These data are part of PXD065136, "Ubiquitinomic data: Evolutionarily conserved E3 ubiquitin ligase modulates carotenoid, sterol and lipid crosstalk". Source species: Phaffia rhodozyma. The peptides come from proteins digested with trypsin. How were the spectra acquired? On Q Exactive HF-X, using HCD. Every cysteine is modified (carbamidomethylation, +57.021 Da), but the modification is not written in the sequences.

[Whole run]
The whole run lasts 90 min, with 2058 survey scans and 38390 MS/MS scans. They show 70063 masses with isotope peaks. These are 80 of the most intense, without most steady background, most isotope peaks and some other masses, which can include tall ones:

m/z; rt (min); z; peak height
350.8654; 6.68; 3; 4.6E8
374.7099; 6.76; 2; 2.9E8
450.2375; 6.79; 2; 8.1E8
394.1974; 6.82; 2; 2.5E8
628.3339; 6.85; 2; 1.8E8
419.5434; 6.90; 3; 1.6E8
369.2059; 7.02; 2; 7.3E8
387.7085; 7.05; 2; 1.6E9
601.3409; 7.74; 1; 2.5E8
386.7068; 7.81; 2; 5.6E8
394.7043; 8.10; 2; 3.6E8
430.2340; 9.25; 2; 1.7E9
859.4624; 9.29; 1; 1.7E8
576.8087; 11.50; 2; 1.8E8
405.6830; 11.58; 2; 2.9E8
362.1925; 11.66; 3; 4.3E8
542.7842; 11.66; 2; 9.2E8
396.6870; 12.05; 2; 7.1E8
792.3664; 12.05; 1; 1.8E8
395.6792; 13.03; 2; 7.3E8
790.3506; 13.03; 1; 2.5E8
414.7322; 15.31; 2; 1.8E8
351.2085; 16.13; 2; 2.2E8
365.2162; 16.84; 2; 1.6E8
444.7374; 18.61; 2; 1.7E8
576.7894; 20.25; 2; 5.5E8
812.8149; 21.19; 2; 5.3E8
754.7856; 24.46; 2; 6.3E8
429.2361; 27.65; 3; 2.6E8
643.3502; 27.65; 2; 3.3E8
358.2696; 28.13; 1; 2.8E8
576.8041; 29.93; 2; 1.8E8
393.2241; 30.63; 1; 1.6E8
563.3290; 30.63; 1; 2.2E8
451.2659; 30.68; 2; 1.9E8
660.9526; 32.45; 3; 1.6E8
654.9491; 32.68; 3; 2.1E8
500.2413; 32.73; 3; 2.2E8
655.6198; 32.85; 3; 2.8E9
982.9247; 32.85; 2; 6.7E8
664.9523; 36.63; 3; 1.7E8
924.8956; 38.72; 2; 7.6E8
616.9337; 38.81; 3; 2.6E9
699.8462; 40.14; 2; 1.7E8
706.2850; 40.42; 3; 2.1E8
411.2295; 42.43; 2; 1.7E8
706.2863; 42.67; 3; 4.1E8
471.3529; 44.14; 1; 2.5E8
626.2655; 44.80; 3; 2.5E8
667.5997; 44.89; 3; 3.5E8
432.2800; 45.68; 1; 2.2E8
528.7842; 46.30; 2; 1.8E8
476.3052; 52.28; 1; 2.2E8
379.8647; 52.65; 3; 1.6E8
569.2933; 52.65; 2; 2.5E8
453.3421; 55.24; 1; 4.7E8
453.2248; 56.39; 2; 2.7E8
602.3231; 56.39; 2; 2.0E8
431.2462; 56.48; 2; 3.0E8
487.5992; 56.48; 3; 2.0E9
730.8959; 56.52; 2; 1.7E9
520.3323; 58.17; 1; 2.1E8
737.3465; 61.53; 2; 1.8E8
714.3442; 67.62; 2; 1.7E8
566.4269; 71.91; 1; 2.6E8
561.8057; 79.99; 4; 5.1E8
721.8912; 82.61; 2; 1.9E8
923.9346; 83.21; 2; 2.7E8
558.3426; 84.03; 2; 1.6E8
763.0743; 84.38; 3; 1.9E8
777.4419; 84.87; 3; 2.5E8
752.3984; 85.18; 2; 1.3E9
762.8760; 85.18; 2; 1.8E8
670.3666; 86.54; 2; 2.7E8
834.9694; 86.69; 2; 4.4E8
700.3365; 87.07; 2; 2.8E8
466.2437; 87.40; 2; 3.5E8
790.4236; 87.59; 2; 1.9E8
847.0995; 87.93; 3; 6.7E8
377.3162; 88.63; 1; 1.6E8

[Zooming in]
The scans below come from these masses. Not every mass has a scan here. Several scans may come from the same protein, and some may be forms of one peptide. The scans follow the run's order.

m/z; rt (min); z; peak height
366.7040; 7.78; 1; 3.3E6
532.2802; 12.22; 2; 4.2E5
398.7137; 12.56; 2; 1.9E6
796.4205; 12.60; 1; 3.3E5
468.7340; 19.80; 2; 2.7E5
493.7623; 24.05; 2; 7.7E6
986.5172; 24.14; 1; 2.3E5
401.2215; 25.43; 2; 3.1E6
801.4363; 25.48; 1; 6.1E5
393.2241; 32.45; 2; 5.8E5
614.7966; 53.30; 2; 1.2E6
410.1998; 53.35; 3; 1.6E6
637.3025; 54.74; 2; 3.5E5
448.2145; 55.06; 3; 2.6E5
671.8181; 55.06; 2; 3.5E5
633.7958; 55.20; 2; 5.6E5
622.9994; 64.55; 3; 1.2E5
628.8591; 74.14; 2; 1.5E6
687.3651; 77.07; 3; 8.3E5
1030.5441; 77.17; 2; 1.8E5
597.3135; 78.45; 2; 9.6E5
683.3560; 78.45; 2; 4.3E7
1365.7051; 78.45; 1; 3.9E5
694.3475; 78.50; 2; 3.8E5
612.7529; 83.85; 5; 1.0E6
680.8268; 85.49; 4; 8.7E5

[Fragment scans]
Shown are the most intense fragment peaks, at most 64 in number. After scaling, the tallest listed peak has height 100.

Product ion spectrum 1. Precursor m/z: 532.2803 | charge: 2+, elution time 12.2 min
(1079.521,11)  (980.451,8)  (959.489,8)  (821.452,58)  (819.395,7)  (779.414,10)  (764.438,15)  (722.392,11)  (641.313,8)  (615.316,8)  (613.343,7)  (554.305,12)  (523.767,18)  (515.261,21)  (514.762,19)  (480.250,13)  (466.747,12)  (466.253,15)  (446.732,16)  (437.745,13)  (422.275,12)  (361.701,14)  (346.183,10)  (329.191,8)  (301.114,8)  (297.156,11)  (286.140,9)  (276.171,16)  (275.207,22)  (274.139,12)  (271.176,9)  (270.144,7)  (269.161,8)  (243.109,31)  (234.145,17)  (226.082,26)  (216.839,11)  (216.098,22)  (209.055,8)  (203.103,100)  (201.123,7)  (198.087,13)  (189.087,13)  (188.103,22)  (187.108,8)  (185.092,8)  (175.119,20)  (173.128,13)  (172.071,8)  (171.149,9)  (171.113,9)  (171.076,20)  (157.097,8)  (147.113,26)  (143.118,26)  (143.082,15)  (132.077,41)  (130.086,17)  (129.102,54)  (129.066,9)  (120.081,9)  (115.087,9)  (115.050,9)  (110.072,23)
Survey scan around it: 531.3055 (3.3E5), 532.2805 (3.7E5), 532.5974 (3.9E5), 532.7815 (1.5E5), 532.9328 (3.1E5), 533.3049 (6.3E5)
ID: NQGNEVFKK
ID confidence: secure
Competing matches: none
Source protein: Molecular co-chaperone STI1 (A0A0F7SZ19, Phaffia rhodozyma)
Labelled peaks: imm F = 120.081; y1-H2O = 129.102; y1-NH3 = 130.086; y1 = 147.113; b2-NH3 = 226.082; b2 = 243.109; y2 = 275.207; GNE internal = 301.114; y3 = 422.275; y8-H2O(2+) = 466.253; y8-NH3(2+) = 466.747; precursor-NH3(2+) = 523.767; y7 = 821.452

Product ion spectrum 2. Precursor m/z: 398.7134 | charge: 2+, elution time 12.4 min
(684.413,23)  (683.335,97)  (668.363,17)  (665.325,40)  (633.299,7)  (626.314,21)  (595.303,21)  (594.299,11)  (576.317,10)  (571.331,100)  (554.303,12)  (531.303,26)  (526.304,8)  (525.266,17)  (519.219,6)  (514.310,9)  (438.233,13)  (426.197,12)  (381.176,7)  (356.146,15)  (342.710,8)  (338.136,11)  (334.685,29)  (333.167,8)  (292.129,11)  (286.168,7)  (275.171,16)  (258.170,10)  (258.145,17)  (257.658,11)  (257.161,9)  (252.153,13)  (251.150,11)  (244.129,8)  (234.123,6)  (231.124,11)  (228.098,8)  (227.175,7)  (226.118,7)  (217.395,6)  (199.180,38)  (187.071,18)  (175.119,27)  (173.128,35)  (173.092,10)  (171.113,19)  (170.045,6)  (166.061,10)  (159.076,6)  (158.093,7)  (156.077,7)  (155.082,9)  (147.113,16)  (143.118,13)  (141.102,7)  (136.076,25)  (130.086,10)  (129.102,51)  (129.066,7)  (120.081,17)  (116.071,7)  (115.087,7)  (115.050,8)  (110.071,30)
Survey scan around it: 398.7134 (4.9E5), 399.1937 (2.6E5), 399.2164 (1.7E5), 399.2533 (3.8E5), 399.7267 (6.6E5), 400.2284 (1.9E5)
ID: IGTSYQK
ID confidence: secure
Competing matches: none
Source protein: Molecular co-chaperone STI1 (A0A0F7SZ19, Phaffia rhodozyma)
Labelled peaks: y1-H2O = 129.102; y1-NH3 = 130.086; imm Y = 136.076; a2 = 143.118; y1 = 147.113; b2 = 171.113; y2-H2O = 257.161; y2-NH3 = 258.145; y2 = 275.171; y6-H2O(2+) = 333.167; y3 = 438.233; y4 = 525.266; y5 = 626.314; y6-H2O = 665.325; y6 = 683.335

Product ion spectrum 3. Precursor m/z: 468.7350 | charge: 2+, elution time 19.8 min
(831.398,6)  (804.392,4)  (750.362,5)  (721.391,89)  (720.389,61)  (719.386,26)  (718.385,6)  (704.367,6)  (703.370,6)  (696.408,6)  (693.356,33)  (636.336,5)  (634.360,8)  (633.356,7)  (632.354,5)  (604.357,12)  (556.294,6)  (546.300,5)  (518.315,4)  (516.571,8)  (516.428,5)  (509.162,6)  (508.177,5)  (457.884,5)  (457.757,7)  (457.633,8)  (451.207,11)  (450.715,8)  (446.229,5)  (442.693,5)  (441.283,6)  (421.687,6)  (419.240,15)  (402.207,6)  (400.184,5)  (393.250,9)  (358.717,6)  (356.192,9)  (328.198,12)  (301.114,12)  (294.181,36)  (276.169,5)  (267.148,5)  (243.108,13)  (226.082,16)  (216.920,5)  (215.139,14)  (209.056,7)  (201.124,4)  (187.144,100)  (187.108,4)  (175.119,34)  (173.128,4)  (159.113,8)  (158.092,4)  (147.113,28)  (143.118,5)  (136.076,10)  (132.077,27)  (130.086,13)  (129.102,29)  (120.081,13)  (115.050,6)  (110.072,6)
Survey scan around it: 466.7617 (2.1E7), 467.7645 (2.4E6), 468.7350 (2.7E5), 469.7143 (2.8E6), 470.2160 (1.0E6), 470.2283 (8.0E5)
ID: NQGNEVFK at M+1
ID confidence: secure
Competing matches: none
Source protein: Molecular co-chaperone STI1 (A0A0F7SZ19, Phaffia rhodozyma)
Labelled peaks: imm F = 120.081; y1-H2O = 129.102; y1-NH3 = 130.086; y1 = 147.113; b2-NH3 = 226.082; b2 = 243.108; y2-H2O = 276.169; y2 = 294.181; GNE internal = 301.114; y3 = 393.250; GNEV internal = 400.184; y7-H2O(2+) = 402.207; y5 = 636.336; y6 = 693.356; y7-NH3 = 804.392

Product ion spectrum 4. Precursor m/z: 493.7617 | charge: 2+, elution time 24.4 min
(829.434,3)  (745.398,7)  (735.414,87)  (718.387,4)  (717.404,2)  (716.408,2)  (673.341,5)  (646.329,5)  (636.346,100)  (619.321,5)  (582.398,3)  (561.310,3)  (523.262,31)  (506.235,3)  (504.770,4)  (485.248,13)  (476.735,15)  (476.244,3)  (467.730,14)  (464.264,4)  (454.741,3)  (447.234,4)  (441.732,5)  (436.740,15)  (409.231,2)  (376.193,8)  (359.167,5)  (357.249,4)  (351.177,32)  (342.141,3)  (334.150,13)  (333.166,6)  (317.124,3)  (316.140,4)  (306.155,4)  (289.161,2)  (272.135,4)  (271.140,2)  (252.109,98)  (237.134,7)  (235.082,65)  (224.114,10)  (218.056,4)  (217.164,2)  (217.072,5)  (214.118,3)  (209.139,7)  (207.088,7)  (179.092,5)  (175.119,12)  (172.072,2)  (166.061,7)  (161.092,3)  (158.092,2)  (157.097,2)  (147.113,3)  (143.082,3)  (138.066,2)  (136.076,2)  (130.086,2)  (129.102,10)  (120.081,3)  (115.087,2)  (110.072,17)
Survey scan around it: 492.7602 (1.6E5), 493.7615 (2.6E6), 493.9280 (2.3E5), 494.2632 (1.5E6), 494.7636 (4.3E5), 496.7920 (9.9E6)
ID: NHVLFSNR
ID confidence: secure
Competing matches: none
Source protein: Molecular co-chaperone STI1 (A0A0F7SZ19, Phaffia rhodozyma)
Labelled peaks: imm H = 110.072; imm F = 120.081; y1-NH3 = 158.092; y1 = 175.119; HV-CO internal = 209.139; a2 = 224.114; b2-NH3 = 235.082; HV internal = 237.134; b2 = 252.109; y2-NH3 = 272.135; y2 = 289.161; b3-H2O = 333.166; b3-NH3 = 334.150; b3 = 351.177; y3-NH3 = 359.167; y3 = 376.193; y7(2+) = 436.740; b4-NH3 = 447.234; b4 = 464.264; precursor-NH3(2+) = 485.248; y4-NH3 = 506.235; y4 = 523.262; y5-NH3 = 619.321; y5 = 636.346; y6-H2O = 717.404; y6-NH3 = 718.387; y6 = 735.414

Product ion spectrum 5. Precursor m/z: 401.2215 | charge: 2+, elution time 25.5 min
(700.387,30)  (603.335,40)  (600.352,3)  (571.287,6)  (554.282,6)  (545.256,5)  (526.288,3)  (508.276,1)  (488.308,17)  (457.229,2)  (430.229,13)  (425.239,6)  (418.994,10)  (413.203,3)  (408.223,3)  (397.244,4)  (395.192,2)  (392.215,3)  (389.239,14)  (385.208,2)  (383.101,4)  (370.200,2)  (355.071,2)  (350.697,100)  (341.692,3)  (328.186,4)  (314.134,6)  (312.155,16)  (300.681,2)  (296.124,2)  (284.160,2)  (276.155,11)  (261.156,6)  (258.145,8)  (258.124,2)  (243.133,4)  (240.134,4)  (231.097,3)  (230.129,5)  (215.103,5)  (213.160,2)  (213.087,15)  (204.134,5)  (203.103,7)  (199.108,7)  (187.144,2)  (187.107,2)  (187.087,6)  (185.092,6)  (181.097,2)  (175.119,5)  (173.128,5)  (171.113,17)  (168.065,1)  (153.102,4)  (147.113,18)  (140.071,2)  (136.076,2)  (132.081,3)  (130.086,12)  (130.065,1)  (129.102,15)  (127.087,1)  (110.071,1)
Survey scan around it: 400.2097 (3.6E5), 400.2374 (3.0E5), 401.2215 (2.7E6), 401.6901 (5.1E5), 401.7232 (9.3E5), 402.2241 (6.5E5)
ID: TPDVLEK
ID confidence: secure
Competing matches: none
Source protein: Molecular co-chaperone STI1 (A0A0F7SZ19, Phaffia rhodozyma)
Labelled peaks: y1-H2O = 129.102; y1-NH3 = 130.086; y1 = 147.113; a2 = 171.113; b2-H2O = 181.097; PD-CO internal = 185.092; DV-CO internal = 187.107; b2 = 199.108; PD internal = 213.087; VL internal = 213.160; DV internal = 215.103; LE internal = 243.133; y2-H2O = 258.145; y2 = 276.155; b3-H2O = 296.124; PDV internal = 312.155; b3 = 314.134; DVL internal = 328.186; y6-H2O(2+) = 341.692; y6(2+) = 350.697; a4 = 385.208; y3 = 389.239; precursor-H2O(2+) = 392.215; b4-H2O = 395.192; b4 = 413.203; PDVL internal = 425.239; DVLE internal = 457.229; y4 = 488.308; b5-H2O = 508.276; b5 = 526.288; PDVLE internal = 554.282; y5 = 603.335; y6 = 700.387

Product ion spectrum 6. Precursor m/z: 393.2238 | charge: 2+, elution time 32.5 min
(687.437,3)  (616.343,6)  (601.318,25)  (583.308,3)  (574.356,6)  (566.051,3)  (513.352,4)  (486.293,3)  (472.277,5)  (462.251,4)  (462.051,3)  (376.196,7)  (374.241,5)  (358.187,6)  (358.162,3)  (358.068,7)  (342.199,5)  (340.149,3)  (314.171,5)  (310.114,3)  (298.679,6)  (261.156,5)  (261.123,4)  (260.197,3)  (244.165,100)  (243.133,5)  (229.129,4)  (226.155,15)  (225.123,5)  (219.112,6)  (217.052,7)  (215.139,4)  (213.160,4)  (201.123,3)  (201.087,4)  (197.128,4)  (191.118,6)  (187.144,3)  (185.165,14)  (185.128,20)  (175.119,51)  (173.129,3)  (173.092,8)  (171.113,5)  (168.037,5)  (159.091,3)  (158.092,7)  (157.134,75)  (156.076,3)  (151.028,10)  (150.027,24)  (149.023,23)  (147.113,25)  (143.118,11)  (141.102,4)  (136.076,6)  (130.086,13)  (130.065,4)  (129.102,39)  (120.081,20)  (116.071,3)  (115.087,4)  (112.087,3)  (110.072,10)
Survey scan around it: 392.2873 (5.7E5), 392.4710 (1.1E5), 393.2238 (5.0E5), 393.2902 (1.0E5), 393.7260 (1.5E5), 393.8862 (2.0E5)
ID: AIELDPK
ID confidence: uncertain
Competing matches: AIEIDPK (outside chance)
Source protein: Molecular co-chaperone STI1 (A0A0F7SZ19, Phaffia rhodozyma), if the peptide is right
Labelled peaks (best match): y1-H2O = 129.102; y1-NH3 = 130.086; y1 = 147.113; a2 = 157.134; b2 = 185.128; y2-H2O = 226.155; y2 = 244.165; b3 = 314.171; ELD-H2O internal = 340.149; ELD internal = 358.162; y4 = 472.277; y5-H2O = 583.308; y5 = 601.318

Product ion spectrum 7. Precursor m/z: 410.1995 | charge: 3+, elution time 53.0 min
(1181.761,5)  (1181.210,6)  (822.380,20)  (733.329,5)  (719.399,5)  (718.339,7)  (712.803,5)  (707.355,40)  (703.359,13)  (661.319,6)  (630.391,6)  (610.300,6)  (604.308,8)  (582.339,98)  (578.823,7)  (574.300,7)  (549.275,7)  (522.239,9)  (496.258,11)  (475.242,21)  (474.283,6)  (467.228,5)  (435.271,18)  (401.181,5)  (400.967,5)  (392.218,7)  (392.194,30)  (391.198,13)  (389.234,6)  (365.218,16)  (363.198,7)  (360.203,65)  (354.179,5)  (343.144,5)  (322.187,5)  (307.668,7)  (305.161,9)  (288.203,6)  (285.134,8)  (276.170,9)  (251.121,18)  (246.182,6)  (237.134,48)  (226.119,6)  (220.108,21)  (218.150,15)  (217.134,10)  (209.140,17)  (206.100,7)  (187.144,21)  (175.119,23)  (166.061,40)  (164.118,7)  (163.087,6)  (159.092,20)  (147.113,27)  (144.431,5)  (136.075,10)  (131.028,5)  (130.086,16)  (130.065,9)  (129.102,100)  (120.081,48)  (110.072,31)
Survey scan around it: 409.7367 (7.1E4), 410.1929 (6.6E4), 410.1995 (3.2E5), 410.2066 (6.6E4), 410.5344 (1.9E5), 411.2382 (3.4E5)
ID: MFKDPNMFAK
ID confidence: secure
Competing matches: none
Source protein: Molecular co-chaperone STI1 (A0A0F7SZ19, Phaffia rhodozyma)
Labelled peaks: imm F = 120.081; y1-H2O = 129.102; y1-NH3 = 130.086; y1 = 147.113; y2 = 218.150; a2 = 251.121; PNM internal = 343.144; y6(2+) = 354.179; y3 = 365.218; FKD internal = 391.198; y8-NH3(2+) = 467.228; y4 = 496.258; b4 = 522.239; y9(2+) = 549.275; y5 = 610.300; y6 = 707.355; b6 = 733.329; y7 = 822.380

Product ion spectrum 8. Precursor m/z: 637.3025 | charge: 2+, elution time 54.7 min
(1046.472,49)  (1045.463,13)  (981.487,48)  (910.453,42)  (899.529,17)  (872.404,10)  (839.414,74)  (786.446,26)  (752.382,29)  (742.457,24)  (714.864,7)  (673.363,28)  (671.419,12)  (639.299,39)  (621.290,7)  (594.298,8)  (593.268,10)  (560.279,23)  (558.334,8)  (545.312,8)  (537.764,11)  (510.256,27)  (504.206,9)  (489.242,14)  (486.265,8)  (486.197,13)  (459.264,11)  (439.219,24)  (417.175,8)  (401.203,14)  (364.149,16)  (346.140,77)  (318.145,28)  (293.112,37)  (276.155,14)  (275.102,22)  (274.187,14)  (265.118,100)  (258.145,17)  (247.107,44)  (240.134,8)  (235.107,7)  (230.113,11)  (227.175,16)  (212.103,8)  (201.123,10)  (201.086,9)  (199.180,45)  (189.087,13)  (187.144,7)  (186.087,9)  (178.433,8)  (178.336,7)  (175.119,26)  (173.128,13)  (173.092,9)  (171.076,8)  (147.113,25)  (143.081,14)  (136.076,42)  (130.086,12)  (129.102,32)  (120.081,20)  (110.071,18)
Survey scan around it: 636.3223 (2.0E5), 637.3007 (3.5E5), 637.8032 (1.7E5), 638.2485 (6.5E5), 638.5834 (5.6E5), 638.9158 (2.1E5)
ID: EYAASIEAYEK
ID confidence: secure
Competing matches: none
Source protein: Molecular co-chaperone STI1 (A0A0F7SZ19, Phaffia rhodozyma)
Labelled peaks: y1-H2O = 129.102; y1-NH3 = 130.086; imm Y = 136.076; AA internal = 143.081; y1 = 147.113; EA-CO internal = 173.092; SI-CO internal = 173.128; EA internal = 201.086; SI internal = 201.123; AAS-H2O internal = 212.103; AAS internal = 230.113; YA internal = 235.107; y2-H2O = 258.145; a2 = 265.118; b2-H2O = 275.102; y2 = 276.155; b2 = 293.112; b3-H2O = 346.140; b3 = 364.149; ASIE internal = 401.203; b4-H2O = 417.175; y3 = 439.219; b5-H2O = 504.206; y4 = 510.256; y5-H2O = 621.290; y5 = 639.299; y6 = 752.382; y7 = 839.414; y8 = 910.453; y9 = 981.487

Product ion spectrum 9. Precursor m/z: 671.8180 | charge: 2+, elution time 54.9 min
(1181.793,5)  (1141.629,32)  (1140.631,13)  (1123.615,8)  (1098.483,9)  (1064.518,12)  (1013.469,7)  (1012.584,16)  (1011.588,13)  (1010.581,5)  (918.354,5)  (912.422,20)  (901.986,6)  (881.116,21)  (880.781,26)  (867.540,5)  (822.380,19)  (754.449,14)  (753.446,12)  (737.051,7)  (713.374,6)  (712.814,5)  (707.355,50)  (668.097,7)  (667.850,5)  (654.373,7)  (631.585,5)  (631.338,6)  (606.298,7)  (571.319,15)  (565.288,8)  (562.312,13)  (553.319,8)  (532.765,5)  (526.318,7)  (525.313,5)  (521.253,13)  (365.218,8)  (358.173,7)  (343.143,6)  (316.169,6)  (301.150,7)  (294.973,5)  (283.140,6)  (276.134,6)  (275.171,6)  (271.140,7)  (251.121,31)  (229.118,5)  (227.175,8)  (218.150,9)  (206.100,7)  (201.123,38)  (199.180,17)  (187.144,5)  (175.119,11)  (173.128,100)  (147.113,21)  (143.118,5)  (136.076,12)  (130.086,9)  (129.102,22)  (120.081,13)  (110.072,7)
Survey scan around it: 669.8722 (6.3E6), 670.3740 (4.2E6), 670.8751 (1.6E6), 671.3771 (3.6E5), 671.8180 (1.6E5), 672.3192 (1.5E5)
Against scan 7, this peptide measures about 114.04 Da heavier. Recurring here: that scan's y1, y2, y3, y6 and y7. Moved by the same mass, divided by the ion's charge: that scan's y9(2+) to 606.298.
ID: MFK(gg)DPNMFAK
ID confidence: secure
Competing matches: none
Source protein: Molecular co-chaperone STI1 (A0A0F7SZ19, Phaffia rhodozyma)
Labelled peaks: imm F = 120.081; y1-H2O = 129.102; y1-NH3 = 130.086; y1 = 147.113; y2-NH3 = 201.123; y2 = 218.150; a2 = 251.121; PNM internal = 343.143; y3 = 365.218; b3 = 521.253; y8(2+) = 532.765; y9(2+) = 606.298; y6 = 707.355; y7 = 822.380; y8 = 1064.518

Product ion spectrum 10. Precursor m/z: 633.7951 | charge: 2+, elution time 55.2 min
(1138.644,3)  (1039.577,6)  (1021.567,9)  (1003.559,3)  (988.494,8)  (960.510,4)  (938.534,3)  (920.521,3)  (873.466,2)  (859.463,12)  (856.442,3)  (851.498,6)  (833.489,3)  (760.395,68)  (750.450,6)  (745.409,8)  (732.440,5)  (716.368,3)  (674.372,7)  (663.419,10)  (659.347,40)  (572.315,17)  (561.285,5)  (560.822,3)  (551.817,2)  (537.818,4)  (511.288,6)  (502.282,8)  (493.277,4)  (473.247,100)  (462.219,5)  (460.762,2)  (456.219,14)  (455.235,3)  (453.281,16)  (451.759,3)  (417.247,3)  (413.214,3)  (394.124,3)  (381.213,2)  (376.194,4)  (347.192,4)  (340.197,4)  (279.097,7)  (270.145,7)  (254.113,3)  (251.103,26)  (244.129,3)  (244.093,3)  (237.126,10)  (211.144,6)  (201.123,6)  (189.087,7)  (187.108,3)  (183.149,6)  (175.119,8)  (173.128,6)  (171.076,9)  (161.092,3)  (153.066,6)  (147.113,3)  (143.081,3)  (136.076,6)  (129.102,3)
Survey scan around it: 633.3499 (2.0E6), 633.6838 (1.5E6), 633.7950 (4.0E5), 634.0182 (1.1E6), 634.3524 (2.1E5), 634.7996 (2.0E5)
ID: DYDQALVDAEK
ID confidence: secure
Competing matches: none
Source protein: Molecular co-chaperone STI1 (A0A0F7SZ19, Phaffia rhodozyma)
Labelled peaks: y1-H2O = 129.102; imm Y = 136.076; y1 = 147.113; a2 = 251.103; b2 = 279.097; y3 = 347.192; b3 = 394.124; y4 = 462.219; y5 = 561.285; y6 = 674.372; y7 = 745.409; y8-NH3 = 856.442; y8 = 873.466; y9 = 988.494

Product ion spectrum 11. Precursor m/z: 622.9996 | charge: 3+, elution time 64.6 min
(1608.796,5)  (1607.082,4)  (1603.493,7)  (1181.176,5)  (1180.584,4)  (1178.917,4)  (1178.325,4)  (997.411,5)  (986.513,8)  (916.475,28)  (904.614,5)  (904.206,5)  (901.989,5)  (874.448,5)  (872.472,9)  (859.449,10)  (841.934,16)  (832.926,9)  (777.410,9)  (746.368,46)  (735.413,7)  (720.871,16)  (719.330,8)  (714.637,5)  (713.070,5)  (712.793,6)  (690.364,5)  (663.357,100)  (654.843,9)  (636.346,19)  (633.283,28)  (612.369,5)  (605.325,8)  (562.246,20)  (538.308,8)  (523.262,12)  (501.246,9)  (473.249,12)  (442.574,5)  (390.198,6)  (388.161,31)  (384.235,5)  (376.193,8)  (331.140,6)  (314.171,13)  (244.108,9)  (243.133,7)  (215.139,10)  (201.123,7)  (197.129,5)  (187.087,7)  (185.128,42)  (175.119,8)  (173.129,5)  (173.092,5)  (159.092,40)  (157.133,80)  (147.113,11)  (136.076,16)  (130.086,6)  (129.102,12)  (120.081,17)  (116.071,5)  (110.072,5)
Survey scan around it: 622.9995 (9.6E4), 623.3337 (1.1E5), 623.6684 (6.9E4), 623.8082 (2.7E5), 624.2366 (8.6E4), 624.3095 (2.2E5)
Against scan 4, the neutral mass is about 880.47 Da heavier. Shared peaks include scan 4's y1, y3, y4, y5 and y6.
ID: AIELDPK(gg)NHVLFSNR
ID confidence: secure
Competing matches: none
Source protein: Molecular co-chaperone STI1 (A0A0F7SZ19, Phaffia rhodozyma)
Labelled peaks: imm H = 110.072; imm F = 120.081; a2 = 157.133; y1 = 175.119; b2 = 185.128; IE-CO internal = 215.139; IE internal = 243.133; b3 = 314.171; y3 = 376.193; y4 = 523.262; y5 = 636.346; y10-NH3(2+) = 654.843; y10(2+) = 663.357; PK(gg)NHV internal = 690.364; y11(2+) = 720.871; y6 = 735.413; y12(2+) = 777.410; y13-H2O(2+) = 832.926; y13(2+) = 841.934; y7 = 872.472; y8 = 986.513

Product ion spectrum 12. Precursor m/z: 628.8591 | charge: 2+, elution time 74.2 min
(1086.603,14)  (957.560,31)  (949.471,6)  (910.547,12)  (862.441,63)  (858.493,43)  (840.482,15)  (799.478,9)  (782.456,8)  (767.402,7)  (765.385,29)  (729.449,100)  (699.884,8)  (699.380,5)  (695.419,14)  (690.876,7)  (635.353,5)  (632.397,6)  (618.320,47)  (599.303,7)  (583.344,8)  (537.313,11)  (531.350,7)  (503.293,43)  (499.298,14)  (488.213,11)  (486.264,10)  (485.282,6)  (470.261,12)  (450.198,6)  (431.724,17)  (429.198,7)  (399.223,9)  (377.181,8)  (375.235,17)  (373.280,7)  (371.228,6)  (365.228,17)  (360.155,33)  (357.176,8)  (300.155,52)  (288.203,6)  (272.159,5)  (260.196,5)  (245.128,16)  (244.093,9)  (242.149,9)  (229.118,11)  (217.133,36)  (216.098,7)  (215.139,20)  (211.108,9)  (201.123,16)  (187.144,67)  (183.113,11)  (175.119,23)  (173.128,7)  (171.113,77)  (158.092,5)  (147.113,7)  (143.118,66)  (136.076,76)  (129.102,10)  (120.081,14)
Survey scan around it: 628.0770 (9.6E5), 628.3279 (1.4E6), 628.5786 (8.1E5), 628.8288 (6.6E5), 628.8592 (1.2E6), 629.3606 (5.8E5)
ID: GLEVEPTSALLK
ID confidence: secure
Competing matches: none
Source protein: Molecular co-chaperone STI1 (A0A0F7SZ19, Phaffia rhodozyma)
Labelled peaks: y1-H2O = 129.102; a2 = 143.118; y1 = 147.113; b2 = 171.113; y2 = 260.196; a3 = 272.159; b3 = 300.155; PTSA internal = 357.176; y7(2+) = 365.228; a4 = 371.228; y3 = 373.280; b4 = 399.223; PTSAL internal = 470.261; y5 = 531.350; PTSALL internal = 583.344; y6 = 632.397; y7 = 729.449; y8-H2O = 840.482; y8 = 858.493; y9 = 957.560; y10 = 1086.603

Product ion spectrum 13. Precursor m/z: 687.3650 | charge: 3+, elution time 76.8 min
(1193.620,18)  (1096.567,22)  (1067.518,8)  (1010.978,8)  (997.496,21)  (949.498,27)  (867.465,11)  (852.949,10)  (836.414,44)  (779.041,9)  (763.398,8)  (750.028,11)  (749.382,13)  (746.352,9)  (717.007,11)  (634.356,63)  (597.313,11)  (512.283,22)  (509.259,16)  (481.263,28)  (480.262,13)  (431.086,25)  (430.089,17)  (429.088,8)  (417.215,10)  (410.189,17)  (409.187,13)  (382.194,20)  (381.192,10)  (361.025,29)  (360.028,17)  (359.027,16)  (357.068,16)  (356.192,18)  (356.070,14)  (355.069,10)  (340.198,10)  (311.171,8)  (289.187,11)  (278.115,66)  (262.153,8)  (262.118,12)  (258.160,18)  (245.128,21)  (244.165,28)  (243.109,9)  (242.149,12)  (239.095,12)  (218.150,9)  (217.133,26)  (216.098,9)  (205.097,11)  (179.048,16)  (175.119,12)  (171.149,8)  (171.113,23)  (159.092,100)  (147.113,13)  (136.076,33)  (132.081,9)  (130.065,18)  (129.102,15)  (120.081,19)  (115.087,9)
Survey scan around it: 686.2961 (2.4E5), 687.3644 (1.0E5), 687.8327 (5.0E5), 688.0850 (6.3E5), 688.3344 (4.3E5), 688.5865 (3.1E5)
ID: LGANPK(gg)TAPFLSDPTFAAK
ID confidence: secure
Competing matches: none
Source protein: Molecular co-chaperone STI1 (A0A0F7SZ19, Phaffia rhodozyma)
Labelled peaks: imm F = 120.081; y1-H2O = 129.102; y1 = 147.113; b2 = 171.113; y2 = 218.150; b3 = 242.149; GAN internal = 243.109; y3 = 289.187; b4 = 356.192; TAPF internal = 417.215; PK(gg)TA internal = 512.283; y11(2+) = 597.313; y6 = 634.356; y7 = 749.382; y8 = 836.414; y15(2+) = 852.949; b8 = 867.465; y9 = 949.498; y10 = 1096.567; y11 = 1193.620

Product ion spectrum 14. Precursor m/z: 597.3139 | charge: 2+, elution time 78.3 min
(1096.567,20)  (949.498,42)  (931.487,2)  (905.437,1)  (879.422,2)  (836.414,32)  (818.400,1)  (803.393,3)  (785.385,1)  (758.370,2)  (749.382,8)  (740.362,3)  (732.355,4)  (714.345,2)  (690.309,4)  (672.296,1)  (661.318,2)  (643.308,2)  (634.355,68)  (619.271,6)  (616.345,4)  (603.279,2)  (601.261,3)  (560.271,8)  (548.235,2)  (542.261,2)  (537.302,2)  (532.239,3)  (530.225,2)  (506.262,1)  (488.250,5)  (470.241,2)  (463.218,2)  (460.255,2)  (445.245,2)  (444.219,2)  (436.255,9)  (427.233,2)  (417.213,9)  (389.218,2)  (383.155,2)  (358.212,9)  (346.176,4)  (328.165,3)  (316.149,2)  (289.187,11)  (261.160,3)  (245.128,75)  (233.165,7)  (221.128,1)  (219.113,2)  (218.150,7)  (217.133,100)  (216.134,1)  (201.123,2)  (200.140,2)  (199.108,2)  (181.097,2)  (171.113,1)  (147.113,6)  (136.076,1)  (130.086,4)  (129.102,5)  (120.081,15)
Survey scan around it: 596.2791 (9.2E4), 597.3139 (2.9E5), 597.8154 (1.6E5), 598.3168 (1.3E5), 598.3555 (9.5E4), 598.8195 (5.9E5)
Relative to scan 13, the neutral mass is about 866.46 Da lighter. Shared peaks include scan 13's y1, y2, y3, y6, y7, y8, y9 and y10.
ID: PFLSDPTFAAK
ID confidence: secure
Competing matches: none
Source protein: Molecular co-chaperone STI1 (A0A0F7SZ19, Phaffia rhodozyma)
Labelled peaks: imm F = 120.081; y1-H2O = 129.102; y1-NH3 = 130.086; y1 = 147.113; PT-CO internal = 171.113; PT-H2O internal = 181.097; PT internal = 199.108; y2-H2O = 200.140; y2-NH3 = 201.123; a2 = 217.133; y2 = 218.150; FA internal = 219.113; FL-CO internal = 233.165; b2 = 245.128; FL internal = 261.160; y3 = 289.187; LSD internal = 316.149; PTF-H2O internal = 328.165; PTF internal = 346.176; b3 = 358.212; PTFA internal = 417.213; b4-H2O = 427.233; y4 = 436.255; b4 = 445.245; FLSD internal = 463.218; PTFAA internal = 488.250; y5 = 537.302; b5-H2O = 542.261; b5 = 560.271; y6-H2O = 616.345; y6 = 634.355; y7-NH3 = 732.355; b7-H2O = 740.362; y7 = 749.382; b7 = 758.370; y8-H2O = 818.400; y8 = 836.414; b8 = 905.437; y9-H2O = 931.487; y9 = 949.498; y10 = 1096.567

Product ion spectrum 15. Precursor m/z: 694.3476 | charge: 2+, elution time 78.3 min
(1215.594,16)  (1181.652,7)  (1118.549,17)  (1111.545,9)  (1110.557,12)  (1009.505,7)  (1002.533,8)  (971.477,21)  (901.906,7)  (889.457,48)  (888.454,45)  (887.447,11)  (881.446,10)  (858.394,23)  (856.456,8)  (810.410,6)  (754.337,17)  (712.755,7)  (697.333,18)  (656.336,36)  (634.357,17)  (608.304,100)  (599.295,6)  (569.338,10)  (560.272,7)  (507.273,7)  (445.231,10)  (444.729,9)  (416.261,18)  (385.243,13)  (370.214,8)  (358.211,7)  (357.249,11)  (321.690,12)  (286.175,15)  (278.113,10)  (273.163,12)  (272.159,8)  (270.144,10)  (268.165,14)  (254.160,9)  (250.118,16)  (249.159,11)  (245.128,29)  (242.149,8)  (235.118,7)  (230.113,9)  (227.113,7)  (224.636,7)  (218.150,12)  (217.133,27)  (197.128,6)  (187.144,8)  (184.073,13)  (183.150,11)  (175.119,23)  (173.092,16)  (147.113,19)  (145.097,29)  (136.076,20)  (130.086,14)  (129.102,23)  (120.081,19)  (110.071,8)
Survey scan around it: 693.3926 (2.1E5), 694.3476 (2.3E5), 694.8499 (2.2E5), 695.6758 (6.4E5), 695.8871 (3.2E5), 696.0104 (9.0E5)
Relative to scan 14, this peptide measures about 194.07 Da heavier. Shared peaks include that scan's y1, y2 and y6. Moved by the same mass: that scan's b5 to 754.337 (b7 here).
ID: TAPFLSDPTFAAK with a sodium ion in place of a proton (+21.982 Da); the site is not settled
ID confidence: probable
Competing matches: none
Source protein: Molecular co-chaperone STI1 (A0A0F7SZ19, Phaffia rhodozyma)
Labelled peaks: imm F = 120.081; y1-H2O = 129.102; y1-NH3 = 130.086; a2 = 145.097; y1 = 147.113; b2 = 173.092; y2 = 218.150; a3 = 242.149; b3 = 270.144; y3-NH3 = 272.159; PFL internal = 358.211; y11-H2O(2+) = 599.295; y11(2+) = 608.304; y6 = 634.357; b7 = 754.337; y8 = 858.394; y9 = 971.477; y10 = 1118.549; y11 = 1215.594

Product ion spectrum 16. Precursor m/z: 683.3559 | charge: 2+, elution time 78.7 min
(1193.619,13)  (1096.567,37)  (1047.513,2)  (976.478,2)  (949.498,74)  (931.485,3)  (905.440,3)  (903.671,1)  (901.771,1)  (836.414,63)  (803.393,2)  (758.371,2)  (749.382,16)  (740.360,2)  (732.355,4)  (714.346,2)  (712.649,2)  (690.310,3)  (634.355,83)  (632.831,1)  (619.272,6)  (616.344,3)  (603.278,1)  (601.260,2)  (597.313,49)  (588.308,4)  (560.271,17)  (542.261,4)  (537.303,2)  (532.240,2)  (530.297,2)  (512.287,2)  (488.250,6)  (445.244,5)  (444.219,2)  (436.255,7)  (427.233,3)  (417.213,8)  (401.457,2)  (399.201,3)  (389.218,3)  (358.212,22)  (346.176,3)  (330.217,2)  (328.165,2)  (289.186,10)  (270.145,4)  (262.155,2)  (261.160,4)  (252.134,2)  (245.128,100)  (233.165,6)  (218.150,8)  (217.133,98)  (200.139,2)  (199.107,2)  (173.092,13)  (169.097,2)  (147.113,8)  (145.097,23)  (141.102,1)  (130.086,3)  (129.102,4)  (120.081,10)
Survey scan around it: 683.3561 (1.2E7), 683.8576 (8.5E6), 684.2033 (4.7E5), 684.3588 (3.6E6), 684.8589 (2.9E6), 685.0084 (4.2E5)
Compared with scan 15, this peptide measures about 21.98 Da lighter. Shared peaks include scan 15's b2, b3, y1, y2 and y6. Moved by the same mass: that scan's b7 to 732.355, y8 to 836.414, y9 to 949.498, y10 to 1096.567, y11 to 1193.619.
ID: TAPFLSDPTFAAK
ID confidence: secure
Competing matches: none
Source protein: Molecular co-chaperone STI1 (A0A0F7SZ19, Phaffia rhodozyma)
Labelled peaks: imm F = 120.081; y1-H2O = 129.102; y1-NH3 = 130.086; AP-CO internal = 141.102; a2 = 145.097; y1 = 147.113; AP internal = 169.097; b2 = 173.092; PT internal = 199.107; y2-H2O = 200.139; PF-CO internal = 217.133; y2 = 218.150; FL-CO internal = 233.165; PF internal = 245.128; b3-H2O = 252.134; FL internal = 261.160; b3 = 270.145; y3 = 289.186; PTF-H2O internal = 328.165; PTF internal = 346.176; PFL internal = 358.212; a4 = 389.218; b4-H2O = 399.201; b4 = 417.213; y4 = 436.255; PFLS internal = 445.244; PTFAA internal = 488.250; b5-H2O = 512.287; b5 = 530.297; y5 = 537.303; PFLSD internal = 560.271; y11-H2O(2+) = 588.308; y11(2+) = 597.313; y6-H2O = 616.344; y12(2+) = 632.831; y6 = 634.355; b7-H2O = 714.346; b7 = 732.355; y7 = 749.382; y8 = 836.414; y9-H2O = 931.485; y9 = 949.498; y10 = 1096.567; y11 = 1193.619

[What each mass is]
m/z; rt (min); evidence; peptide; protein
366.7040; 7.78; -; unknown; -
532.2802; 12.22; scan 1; NQGNEVFKK; Molecular co-chaperone STI1 (A0A0F7SZ19)
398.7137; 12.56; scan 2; IGTSYQK; Molecular co-chaperone STI1 (A0A0F7SZ19)
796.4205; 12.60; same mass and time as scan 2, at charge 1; IGTSYQK; Molecular co-chaperone STI1 (A0A0F7SZ19)
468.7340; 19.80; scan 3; NQGNEVFK at M+1; Molecular co-chaperone STI1 (A0A0F7SZ19)
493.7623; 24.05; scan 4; NHVLFSNR; Molecular co-chaperone STI1 (A0A0F7SZ19)
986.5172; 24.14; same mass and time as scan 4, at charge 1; NHVLFSNR; Molecular co-chaperone STI1 (A0A0F7SZ19)
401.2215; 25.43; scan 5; TPDVLEK; Molecular co-chaperone STI1 (A0A0F7SZ19)
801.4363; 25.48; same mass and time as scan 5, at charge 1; TPDVLEK; Molecular co-chaperone STI1 (A0A0F7SZ19)
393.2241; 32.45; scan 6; AIELDPK (uncertain); Molecular co-chaperone STI1 (A0A0F7SZ19), if the peptide is right
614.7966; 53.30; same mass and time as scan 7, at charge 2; MFKDPNMFAK; Molecular co-chaperone STI1 (A0A0F7SZ19)
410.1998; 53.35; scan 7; MFKDPNMFAK; Molecular co-chaperone STI1 (A0A0F7SZ19)
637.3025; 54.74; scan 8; EYAASIEAYEK; Molecular co-chaperone STI1 (A0A0F7SZ19)
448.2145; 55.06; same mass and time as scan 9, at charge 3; MFK(gg)DPNMFAK; Molecular co-chaperone STI1 (A0A0F7SZ19)
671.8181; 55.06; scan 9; MFK(gg)DPNMFAK; Molecular co-chaperone STI1 (A0A0F7SZ19)
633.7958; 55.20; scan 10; DYDQALVDAEK; Molecular co-chaperone STI1 (A0A0F7SZ19)
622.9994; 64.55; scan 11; AIELDPK(gg)NHVLFSNR; Molecular co-chaperone STI1 (A0A0F7SZ19)
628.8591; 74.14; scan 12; GLEVEPTSALLK; Molecular co-chaperone STI1 (A0A0F7SZ19)
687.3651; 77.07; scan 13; LGANPK(gg)TAPFLSDPTFAAK; Molecular co-chaperone STI1 (A0A0F7SZ19)
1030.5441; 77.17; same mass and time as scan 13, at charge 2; LGANPK(gg)TAPFLSDPTFAAK; Molecular co-chaperone STI1 (A0A0F7SZ19)
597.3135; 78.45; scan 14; PFLSDPTFAAK; Molecular co-chaperone STI1 (A0A0F7SZ19)
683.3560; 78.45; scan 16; TAPFLSDPTFAAK; Molecular co-chaperone STI1 (A0A0F7SZ19)
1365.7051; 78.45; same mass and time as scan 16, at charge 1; TAPFLSDPTFAAK; Molecular co-chaperone STI1 (A0A0F7SZ19)
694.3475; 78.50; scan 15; TAPFLSDPTFAAK with a sodium ion in place of a proton (+21.982 Da); the site is not settled; Molecular co-chaperone STI1 (A0A0F7SZ19)
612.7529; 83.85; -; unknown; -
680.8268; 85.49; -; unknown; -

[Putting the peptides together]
- Scans 1, 2, 3, 4, 5, 7, 8, 9, 10, 11, 12, 13, 14, 15 and 16: 13 peptides of Molecular co-chaperone STI1 (A0A0F7SZ19, Phaffia rhodozyma). These scans cover residues 30-44, 53-63, 87-109, 133-161, 339-345, 365-371 and 398-406 of its 583 residues. Scan 6 may belong here too.